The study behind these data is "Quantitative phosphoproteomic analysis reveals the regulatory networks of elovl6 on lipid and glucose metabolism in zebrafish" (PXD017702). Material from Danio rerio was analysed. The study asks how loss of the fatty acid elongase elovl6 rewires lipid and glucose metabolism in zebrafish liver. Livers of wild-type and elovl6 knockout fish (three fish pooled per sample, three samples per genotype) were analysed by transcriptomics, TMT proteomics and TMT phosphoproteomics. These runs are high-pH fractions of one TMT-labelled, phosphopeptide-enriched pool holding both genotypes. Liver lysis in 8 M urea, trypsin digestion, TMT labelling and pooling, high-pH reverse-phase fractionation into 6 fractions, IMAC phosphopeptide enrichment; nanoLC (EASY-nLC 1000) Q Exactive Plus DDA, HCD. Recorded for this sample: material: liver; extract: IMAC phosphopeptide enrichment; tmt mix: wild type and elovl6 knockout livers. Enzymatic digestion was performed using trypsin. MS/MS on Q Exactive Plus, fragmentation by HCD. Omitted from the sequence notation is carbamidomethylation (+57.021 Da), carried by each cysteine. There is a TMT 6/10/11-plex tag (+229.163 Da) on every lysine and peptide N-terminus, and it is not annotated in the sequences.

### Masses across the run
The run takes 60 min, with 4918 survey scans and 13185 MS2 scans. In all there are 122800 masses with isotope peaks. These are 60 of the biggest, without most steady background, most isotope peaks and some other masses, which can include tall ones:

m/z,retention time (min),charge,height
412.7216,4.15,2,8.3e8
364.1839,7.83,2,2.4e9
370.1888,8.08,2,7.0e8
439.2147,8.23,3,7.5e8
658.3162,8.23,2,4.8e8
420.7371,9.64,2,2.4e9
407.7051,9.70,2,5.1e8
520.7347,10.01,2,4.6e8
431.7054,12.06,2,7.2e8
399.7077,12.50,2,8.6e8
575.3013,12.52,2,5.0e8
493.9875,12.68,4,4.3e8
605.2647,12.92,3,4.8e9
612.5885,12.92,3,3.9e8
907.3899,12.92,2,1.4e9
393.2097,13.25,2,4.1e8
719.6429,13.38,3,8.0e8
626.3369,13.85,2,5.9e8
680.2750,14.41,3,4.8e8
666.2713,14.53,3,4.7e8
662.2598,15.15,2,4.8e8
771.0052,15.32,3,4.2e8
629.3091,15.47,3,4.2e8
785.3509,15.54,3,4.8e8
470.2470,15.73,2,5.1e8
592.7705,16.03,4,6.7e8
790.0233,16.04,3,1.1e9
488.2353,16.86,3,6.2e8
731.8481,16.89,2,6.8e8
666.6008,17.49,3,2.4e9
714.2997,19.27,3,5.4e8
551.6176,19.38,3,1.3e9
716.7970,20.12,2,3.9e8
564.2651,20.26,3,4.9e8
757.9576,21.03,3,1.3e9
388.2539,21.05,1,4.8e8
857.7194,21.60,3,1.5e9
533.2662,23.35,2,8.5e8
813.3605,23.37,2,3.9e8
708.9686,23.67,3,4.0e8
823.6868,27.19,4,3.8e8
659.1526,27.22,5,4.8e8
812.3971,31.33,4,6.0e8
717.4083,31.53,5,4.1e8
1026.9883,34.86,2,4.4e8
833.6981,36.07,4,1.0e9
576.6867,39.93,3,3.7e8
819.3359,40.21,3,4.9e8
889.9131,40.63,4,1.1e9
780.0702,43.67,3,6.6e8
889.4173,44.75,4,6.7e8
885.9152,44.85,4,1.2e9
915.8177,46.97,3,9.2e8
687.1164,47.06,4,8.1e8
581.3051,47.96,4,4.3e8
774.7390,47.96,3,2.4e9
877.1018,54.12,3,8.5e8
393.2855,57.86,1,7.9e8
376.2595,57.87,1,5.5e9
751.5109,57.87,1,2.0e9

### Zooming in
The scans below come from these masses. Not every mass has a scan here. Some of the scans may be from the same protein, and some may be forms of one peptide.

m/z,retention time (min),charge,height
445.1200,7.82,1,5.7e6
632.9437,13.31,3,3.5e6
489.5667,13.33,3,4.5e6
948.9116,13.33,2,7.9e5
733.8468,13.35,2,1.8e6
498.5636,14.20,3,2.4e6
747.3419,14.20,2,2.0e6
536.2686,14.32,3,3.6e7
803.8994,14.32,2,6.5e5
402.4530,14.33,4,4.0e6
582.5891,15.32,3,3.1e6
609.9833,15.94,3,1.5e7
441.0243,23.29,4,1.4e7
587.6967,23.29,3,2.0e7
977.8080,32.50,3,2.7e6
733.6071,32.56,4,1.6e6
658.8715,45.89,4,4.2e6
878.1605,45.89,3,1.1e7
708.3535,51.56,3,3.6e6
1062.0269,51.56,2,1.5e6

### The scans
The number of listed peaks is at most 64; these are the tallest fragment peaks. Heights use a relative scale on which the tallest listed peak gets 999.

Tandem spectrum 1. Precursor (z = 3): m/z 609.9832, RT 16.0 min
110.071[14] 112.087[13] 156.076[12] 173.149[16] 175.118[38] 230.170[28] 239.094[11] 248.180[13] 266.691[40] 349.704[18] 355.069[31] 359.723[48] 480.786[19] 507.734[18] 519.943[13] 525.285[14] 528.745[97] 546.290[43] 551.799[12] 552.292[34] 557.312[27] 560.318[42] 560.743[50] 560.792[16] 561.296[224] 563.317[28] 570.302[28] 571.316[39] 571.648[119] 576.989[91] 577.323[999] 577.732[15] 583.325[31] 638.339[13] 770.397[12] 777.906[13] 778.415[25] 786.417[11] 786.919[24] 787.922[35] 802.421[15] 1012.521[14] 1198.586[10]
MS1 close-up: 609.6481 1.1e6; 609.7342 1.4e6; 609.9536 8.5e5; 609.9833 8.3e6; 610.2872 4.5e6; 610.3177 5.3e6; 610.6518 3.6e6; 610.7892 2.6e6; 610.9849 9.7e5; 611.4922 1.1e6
Ion assignments: y1 (175.118), y2++ (266.691), y4++ (359.723), y6++ (480.786), y9++ (638.339), b5-H3PO4 (770.397), b7-H3PO4 (1012.521), b9-H3PO4 (1198.586), precursor-H3PO4+++ (577.323), Imm-R-NH3 (112.087), cleaved tag (230.170)
Sequences that fit:
1) S[Phospho]RGEEIEGEKR: firm, 99%

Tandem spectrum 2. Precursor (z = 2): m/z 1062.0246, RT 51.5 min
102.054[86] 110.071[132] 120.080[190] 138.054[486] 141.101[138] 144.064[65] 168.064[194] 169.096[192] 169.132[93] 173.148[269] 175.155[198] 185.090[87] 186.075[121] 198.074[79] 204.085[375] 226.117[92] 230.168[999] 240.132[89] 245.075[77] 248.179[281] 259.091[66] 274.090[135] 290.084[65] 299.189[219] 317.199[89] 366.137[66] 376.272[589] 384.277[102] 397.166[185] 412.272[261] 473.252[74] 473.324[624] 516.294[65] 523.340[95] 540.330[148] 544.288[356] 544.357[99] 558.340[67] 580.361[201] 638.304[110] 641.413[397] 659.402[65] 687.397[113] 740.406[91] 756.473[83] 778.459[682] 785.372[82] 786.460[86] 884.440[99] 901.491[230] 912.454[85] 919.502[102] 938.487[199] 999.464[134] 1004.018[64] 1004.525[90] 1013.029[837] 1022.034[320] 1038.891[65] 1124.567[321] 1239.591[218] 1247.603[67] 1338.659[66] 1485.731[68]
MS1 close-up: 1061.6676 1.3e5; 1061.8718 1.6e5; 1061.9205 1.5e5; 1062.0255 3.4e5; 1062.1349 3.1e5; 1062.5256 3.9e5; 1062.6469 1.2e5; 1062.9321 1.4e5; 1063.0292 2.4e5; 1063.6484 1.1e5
Ion assignments: y1 (376.272), y2 (523.340), y3 (580.361), y5 (778.459), y6 (938.487), y7 (1124.567), y8 (1239.591), y9 (1338.659), y10 (1485.731), b1 (397.166), b3 (638.304), b4 (785.372), b5 (884.440), b6 (999.464), b2-H3PO4 (412.272), b3-H3PO4 (540.330), b4-H3PO4 (687.397), b5-H3PO4 (786.460), b6-H3PO4 (901.491), b8-H3PO4 (1247.603), precursor-H3PO4++ (1013.029), Imm-F (120.080), cleaved tag (230.168)
Sequences that fit:
1) S[Phospho]IQFVDWCPTGFK: firm, 99%

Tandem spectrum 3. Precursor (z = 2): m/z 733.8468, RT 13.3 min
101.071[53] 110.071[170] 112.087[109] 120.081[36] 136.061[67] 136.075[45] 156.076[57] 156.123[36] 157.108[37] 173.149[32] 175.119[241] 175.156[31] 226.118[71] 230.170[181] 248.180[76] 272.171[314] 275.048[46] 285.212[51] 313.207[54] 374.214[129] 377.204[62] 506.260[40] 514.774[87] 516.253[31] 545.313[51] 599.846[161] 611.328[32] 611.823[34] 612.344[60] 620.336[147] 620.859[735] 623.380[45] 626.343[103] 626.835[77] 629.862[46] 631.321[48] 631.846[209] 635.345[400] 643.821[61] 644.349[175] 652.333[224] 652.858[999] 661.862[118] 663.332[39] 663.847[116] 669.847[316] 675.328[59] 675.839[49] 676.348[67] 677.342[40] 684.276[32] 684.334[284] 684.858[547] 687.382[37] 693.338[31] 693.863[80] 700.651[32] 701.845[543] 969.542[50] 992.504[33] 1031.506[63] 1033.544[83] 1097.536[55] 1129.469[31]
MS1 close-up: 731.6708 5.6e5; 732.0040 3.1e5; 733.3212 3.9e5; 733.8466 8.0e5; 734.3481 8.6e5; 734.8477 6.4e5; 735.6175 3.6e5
Ion assignments: y1 (175.119), y2 (272.171), b1 (377.204), b4 (687.382), y1-H2O (157.108), y9-H3PO4 (992.504), b4-CH4SO (623.380), b8-H3PO4 (1097.536), precursor-H3PO4++ (684.858), precursor-CH4SO++ (701.845), Imm-R-NH3 (112.087), cleaved tag (230.170)
Sequences that fit:
1) M[Oxidation]PGRPPM[Oxidation]S[Phospho]PR: firm, 99%

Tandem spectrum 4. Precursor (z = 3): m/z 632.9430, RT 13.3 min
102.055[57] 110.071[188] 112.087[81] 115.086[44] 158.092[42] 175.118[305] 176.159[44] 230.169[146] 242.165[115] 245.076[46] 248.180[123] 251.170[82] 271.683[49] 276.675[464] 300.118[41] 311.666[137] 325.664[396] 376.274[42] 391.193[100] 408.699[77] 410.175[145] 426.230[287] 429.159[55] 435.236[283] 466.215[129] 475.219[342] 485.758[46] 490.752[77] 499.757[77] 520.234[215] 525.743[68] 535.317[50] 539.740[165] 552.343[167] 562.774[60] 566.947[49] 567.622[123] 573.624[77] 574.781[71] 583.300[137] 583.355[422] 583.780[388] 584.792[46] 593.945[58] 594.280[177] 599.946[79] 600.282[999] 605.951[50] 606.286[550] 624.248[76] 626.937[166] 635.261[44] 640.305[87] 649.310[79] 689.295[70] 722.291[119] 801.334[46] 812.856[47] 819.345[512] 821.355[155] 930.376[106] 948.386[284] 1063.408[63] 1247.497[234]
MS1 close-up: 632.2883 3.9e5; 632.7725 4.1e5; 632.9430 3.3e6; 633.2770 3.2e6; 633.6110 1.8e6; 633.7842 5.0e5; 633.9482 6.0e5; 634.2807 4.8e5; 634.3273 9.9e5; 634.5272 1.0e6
Ion assignments: y1 (175.118), y3 (391.193), y4 (520.234), y5 (635.261), y6 (722.291), y7 (819.345), y7++ (410.175), y8 (948.386), y9 (1063.408), y11 (1247.497), y11++ (624.248), b2++ (242.165), b3++ (325.664), b6++ (475.219), b7++ (539.740), b10++ (689.295), y1-NH3 (158.092), y7-H2O (801.334), y8-H2O (930.376), b3-H3PO4 (552.343), b3-H3PO4++ (276.675), b5-H2O++ (408.699), b6-H3PO4++ (426.230), b6-H2O++ (466.215), b7-H3PO4++ (490.752), b10-H3PO4++ (640.305), precursor-H3PO4+++ (600.282), precursor-H2O+++ (626.937), internal DE (245.076), internal PSD (300.118), internal PSDE (429.159), Imm-E (102.055), Imm-R-NH3 (112.087), cleaved tag (230.169)
Sequences that fit:
1) PRS[Phospho]PSDEPSDESER: firm, 99%

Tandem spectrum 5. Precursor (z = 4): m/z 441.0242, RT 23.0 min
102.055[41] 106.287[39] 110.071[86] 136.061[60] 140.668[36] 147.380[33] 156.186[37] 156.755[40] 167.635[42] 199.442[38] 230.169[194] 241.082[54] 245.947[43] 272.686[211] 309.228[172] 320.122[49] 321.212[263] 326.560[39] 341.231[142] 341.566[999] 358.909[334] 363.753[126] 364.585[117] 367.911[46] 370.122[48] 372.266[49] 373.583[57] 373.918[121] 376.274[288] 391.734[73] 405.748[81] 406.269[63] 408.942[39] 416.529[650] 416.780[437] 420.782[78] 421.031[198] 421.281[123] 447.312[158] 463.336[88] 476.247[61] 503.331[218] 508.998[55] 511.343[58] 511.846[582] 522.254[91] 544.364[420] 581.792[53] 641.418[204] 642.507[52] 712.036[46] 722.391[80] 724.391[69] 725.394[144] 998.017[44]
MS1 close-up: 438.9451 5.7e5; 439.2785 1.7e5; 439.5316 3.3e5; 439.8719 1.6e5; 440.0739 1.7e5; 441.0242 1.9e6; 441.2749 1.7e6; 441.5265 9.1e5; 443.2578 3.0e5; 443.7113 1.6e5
Ion assignments: y1 (376.274), y2 (447.312), y3 (544.364), y3++ (272.686), y4 (641.418), y4++ (321.212), b2++ (372.266), b2-NH3++ (363.753), b5-H3PO4++ (511.846), precursor-H3PO4++++ (416.529), cleaved tag (230.169), precursor-H3PO4++++ M+1 (416.780)
Sequences that fit:
1) KRPLS[Phospho]PPAK: firm, 99%

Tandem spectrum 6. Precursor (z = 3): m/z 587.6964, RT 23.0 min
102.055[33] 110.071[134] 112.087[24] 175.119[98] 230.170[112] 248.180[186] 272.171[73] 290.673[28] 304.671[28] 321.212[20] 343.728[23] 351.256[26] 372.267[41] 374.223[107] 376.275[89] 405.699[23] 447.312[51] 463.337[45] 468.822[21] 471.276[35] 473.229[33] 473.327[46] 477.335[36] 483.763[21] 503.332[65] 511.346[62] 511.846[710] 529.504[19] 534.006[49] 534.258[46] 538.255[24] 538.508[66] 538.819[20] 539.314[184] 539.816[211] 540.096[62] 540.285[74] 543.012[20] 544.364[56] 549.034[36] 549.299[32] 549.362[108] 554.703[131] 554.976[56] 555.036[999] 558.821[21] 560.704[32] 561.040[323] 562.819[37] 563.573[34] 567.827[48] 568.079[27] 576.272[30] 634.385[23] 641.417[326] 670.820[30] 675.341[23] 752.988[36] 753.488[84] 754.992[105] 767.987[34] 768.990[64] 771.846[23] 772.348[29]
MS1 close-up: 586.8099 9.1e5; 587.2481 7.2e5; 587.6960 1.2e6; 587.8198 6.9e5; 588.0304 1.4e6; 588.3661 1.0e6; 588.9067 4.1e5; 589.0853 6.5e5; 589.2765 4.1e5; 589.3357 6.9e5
Same neutral mass as scan 5, in a different charge state and at about the same time. Recurring here: that scan's b2++, y1, y2, y3, y4 and y4++.
Ion assignments: y1 (376.275), y2 (447.312), y3 (544.364), y4 (641.417), y4++ (321.212), b2++ (372.267), b4++ (477.335), b4-NH3++ (468.822), b5-H3PO4++ (511.846), precursor-H3PO4+++ (555.036), Imm-R-NH3 (112.087), cleaved tag (230.170)
Sequences that fit:
1) KRPLS[Phospho]PPAK: firm, 99%

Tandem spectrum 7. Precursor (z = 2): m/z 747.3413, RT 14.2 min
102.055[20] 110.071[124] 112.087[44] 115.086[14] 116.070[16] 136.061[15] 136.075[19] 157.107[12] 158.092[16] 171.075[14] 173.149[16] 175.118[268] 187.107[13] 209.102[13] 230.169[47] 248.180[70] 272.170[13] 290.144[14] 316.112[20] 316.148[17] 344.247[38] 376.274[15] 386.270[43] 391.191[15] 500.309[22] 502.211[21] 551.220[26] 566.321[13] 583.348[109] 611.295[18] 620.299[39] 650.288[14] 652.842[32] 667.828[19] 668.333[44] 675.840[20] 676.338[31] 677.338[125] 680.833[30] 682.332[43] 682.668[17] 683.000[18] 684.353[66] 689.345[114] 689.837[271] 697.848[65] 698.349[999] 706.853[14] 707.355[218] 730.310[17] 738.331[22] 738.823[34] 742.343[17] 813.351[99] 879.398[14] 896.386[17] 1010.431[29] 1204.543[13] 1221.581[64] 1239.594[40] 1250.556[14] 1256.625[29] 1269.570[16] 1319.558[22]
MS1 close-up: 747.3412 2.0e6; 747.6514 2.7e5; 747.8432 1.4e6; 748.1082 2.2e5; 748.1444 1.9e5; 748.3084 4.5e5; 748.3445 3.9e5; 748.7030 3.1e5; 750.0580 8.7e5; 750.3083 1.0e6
Ion assignments: y1 (175.118), y2 (290.144), y3 (391.191), y4 (551.220), y5 (650.288), y6 (813.351), b1 (386.270), b2 (500.309), b8 (1319.558), y1-H2O (157.107), y1-NH3 (158.092), y7-H3PO4 (896.386), y8-H3PO4 (1010.431), b3-H3PO4 (583.348), b8-H3PO4 (1221.581), b8-H3PO4++ (611.295), precursor-H3PO4++ (698.349), precursor-H2O++ (738.331), precursor-NH3++ (738.823), Imm-R-NH3 (112.087), Imm-Y (136.075), cleaved tag (230.169)
Sequences that fit:
1) RNT[Phospho]YVCTDR: good, 95%

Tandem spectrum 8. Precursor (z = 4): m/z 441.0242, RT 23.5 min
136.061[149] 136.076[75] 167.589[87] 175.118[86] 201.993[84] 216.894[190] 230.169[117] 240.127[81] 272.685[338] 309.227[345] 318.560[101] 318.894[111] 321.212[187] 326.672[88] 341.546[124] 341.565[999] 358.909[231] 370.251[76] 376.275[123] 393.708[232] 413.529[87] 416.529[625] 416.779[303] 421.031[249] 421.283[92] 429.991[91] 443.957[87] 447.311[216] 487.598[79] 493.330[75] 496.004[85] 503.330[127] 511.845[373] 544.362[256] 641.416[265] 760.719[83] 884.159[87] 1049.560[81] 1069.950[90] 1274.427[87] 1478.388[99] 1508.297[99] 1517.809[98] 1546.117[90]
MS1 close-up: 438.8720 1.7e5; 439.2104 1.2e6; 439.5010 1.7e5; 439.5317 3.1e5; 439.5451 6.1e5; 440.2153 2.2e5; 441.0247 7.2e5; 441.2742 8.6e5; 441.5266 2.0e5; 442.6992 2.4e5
The same precursor as scan 5. Shared peaks include scan 5's y1, y2, y3, y3++, y4 and y4++.
Ion assignments: y1 (376.275), y2 (447.311), y3 (544.362), y3++ (272.685), y4 (641.416), y4++ (321.212), b4+++ (318.560), b5-H3PO4++ (511.845), precursor-H3PO4++++ (416.529), cleaved tag (230.169), b4+++ M+1 (318.894), precursor-H3PO4++++ M+1 (416.779)
Sequences that fit:
1) KRPLS[Phospho]PPAK: firm, 99%

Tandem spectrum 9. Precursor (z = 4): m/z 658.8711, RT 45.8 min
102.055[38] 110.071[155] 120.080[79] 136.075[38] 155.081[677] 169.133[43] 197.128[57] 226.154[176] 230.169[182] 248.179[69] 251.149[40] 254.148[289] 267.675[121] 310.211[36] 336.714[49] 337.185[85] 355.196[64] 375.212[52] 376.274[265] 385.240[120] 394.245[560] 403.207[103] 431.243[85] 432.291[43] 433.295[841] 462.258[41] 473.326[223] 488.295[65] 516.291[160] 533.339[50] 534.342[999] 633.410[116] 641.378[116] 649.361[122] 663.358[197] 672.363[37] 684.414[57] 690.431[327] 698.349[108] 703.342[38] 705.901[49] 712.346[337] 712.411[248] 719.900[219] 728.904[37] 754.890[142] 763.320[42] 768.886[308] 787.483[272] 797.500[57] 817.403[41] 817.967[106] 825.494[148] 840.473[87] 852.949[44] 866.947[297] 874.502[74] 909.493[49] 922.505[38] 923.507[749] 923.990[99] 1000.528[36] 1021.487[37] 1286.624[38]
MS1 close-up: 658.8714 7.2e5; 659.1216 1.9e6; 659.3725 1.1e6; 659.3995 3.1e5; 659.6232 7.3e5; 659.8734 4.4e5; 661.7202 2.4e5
Ion assignments: y1 (376.274), y2 (433.295), y3 (534.342), y3++ (267.675), y4 (633.410), y5 (690.431), y6 (787.483), y6++ (394.245), b2 (431.243), b4 (641.378), b5 (712.411), b6 (840.473), b7 (1021.487), b10 (1286.624), b11++ (712.346), b12++ (768.886), b14++ (866.947), b17++ (1000.528), y5-H2O++ (336.714), y6-H2O++ (385.240), b11-H3PO4++ (663.358), b11-H2O++ (703.342), b12-H3PO4++ (719.900), b14-H3PO4++ (817.967), b15-H3PO4++ (874.502), internal PG (155.081), internal PV-CO (169.133), internal PV (197.128), internal HL (251.149), internal PGV (254.148), internal LPV (310.211), internal PGVT (355.196), internal PPAH (403.207), internal PPAHL (516.291), Imm-H (110.071), cleaved tag (230.169)
Sequences that fit:
1) NSPIAQT[Phospho]PPAHLPVIPGVTGK: firm, 99%

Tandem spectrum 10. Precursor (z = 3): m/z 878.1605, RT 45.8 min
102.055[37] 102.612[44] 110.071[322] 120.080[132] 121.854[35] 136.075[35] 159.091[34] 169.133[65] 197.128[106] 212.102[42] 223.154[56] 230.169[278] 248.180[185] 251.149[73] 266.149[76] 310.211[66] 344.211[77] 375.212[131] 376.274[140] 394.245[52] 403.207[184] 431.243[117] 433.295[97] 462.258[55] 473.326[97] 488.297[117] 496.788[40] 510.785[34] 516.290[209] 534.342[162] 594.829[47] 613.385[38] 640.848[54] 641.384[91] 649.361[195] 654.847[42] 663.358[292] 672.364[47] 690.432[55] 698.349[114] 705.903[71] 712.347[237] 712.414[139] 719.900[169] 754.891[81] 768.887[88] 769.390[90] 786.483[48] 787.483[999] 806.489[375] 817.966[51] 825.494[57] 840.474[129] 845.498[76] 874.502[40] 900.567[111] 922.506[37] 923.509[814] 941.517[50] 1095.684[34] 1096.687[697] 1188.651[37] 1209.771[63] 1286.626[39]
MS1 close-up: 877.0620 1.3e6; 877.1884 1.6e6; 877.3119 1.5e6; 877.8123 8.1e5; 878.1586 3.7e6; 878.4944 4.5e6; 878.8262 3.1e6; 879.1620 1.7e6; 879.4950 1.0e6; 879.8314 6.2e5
The same neutral mass as scan 9, in a different charge state and at about the same time. Recurring here: that scan's b11++, b12++, y1, y2, y3, y5, y6 and y6++.
Ion assignments: y1 (376.274), y2 (433.295), y3 (534.342), y5 (690.432), y6 (787.483), y6++ (394.245), y7 (900.567), y9 (1096.687), y10 (1209.771), y14++ (806.489), b1 (344.211), b2 (431.243), b4 (641.384), b5 (712.414), b6 (840.474), b10 (1286.626), b11++ (712.347), b12++ (768.887), b7-H3PO4 (923.509), b10-H3PO4 (1188.651), b11-H3PO4++ (663.358), b12-H3PO4++ (719.900), b14-H3PO4++ (817.966), b15-H3PO4++ (874.502), a4 (613.385), precursor-H3PO4+++ (845.498), internal PV-CO (169.133), internal PV (197.128), internal HL-CO (223.154), internal HL (251.149), internal PPA (266.149), internal LPV (310.211), internal PPAH (403.207), internal PPAHL (516.290), Imm-H (110.071), cleaved tag (230.169), b12++ M+1 (769.390)
Sequences that fit:
1) NSPIAQT[Phospho]PPAHLPVIPGVTGK: firm, 99%

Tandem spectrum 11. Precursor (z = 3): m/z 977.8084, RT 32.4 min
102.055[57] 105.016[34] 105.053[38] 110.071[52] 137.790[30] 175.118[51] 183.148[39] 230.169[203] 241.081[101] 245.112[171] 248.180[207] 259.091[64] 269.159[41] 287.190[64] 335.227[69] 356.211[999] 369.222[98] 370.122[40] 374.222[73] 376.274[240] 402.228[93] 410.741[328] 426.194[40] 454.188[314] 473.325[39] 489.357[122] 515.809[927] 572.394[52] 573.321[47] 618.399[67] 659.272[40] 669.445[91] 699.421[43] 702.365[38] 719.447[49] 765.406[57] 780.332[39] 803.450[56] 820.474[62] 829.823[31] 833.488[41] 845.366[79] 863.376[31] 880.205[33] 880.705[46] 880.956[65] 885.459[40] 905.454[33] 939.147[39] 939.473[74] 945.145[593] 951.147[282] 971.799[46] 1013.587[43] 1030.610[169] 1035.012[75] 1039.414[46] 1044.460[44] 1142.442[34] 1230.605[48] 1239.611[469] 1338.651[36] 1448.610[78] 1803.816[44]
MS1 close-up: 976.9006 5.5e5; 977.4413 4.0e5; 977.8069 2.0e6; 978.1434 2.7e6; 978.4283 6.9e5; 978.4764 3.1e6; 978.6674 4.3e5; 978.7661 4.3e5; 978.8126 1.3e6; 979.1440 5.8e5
Ion assignments: y1 (175.118), y3 (369.222), y7 (820.474), y7++ (410.741), y9 (1030.610), y9++ (515.809), y10++ (573.321), y12++ (702.365), y18++ (1035.012), y22++ (1239.611), b1 (287.190), b2 (454.188), b6 (863.376), y7-NH3 (803.450), y7-NH3++ (402.228), y9-NH3 (1013.587), y22-H2O++ (1230.605), b2-H3PO4 (356.211), b6-H3PO4 (765.406), b6-H2O (845.366), b15-H3PO4 (1803.816), a2 (426.194), precursor-H3PO4+++ (945.145), precursor-H2O+++ (971.799), internal EE-H2O (241.081), internal EE (259.091), Imm-E (102.055), cleaved tag (230.169)
Sequences that fit:
1) GS[Phospho]PPQSPPNEVEEEDPLPPTRPPR: good, 90%

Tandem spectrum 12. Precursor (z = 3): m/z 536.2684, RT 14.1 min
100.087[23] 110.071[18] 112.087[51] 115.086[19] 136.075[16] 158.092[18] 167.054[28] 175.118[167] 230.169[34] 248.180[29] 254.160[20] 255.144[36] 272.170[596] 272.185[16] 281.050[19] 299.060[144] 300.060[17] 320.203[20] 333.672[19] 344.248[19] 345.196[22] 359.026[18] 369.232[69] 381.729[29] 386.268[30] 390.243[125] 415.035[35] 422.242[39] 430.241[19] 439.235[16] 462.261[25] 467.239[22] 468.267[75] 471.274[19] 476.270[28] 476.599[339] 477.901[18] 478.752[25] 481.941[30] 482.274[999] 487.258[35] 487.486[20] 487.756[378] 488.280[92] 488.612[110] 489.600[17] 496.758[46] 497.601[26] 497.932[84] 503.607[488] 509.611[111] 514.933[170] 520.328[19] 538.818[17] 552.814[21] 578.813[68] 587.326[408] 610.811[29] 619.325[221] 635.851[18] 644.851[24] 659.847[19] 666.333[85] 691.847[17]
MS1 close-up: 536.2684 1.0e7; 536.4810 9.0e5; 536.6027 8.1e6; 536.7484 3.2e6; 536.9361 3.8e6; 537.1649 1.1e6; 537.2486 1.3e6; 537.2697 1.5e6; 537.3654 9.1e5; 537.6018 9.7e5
Ion assignments: y1 (175.118), y2 (272.170), b1 (386.268), b5++ (422.242), y1-NH3 (158.092), y2-H2O (254.160), y2-NH3 (255.144), y6-H3PO4 (666.333), y6-H3PO4++ (333.672), b6-NH3++ (462.261), b9-H3PO4++ (619.325), precursor-H3PO4+++ (503.607), precursor-CH4SO+++ (514.933), Imm-R-NH3 (112.087), cleaved tag (230.169)
Sequences that fit:
1) RM[Oxidation]PGRPPMS[Phospho]PR: good, 90%

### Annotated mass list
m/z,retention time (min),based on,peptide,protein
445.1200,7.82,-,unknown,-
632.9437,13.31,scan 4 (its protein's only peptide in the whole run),PRS[Phospho]PSDEPSDESER,med12 (rests on one peptide)
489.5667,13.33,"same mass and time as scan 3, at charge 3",M[Oxidation]PGRPPM[Oxidation]S[Phospho]PR,zc3h18
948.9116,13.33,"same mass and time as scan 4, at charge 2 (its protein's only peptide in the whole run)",PRS[Phospho]PSDEPSDESER,med12 (rests on one peptide)
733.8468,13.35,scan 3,M[Oxidation]PGRPPM[Oxidation]S[Phospho]PR,zc3h18
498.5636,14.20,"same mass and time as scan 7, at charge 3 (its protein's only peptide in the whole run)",RNT[Phospho]YVCTDR,mark4b (rests on one peptide)
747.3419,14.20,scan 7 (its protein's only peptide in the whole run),RNT[Phospho]YVCTDR,mark4b (rests on one peptide)
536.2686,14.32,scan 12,RM[Oxidation]PGRPPMS[Phospho]PR,zc3h18
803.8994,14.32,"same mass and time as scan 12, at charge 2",RM[Oxidation]PGRPPMS[Phospho]PR,zc3h18
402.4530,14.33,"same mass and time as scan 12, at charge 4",RM[Oxidation]PGRPPMS[Phospho]PR,zc3h18
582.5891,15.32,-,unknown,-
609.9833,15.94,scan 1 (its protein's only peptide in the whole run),S[Phospho]RGEEIEGEKR,dalrd3 (rests on one peptide)
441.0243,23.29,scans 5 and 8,KRPLS[Phospho]PPAK,zc3h18
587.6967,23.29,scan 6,KRPLS[Phospho]PPAK,zc3h18
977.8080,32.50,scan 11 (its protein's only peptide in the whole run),GS[Phospho]PPQSPPNEVEEEDPLPPTRPPR,cdc42ep4b (rests on one peptide)
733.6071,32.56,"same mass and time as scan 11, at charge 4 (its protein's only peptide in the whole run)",GS[Phospho]PPQSPPNEVEEEDPLPPTRPPR,cdc42ep4b (rests on one peptide)
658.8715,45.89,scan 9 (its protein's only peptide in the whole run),NSPIAQT[Phospho]PPAHLPVIPGVTGK,eif4ebp2 (rests on one peptide)
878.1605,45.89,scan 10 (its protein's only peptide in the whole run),NSPIAQT[Phospho]PPAHLPVIPGVTGK,eif4ebp2 (rests on one peptide)
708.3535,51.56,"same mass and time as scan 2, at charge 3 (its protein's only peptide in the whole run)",S[Phospho]IQFVDWCPTGFK,tuba2 (rests on one peptide)
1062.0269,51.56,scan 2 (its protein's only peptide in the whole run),S[Phospho]IQFVDWCPTGFK,tuba2 (rests on one peptide)

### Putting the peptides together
- Scans 3, 5, 6, 8 and 12: 3 peptides of Zinc finger CCCH domain-containing protein 18 (zc3h18, Q1LUE5). These scans cover residues 1048-1058 and 1077-1085 of its 1148 residues.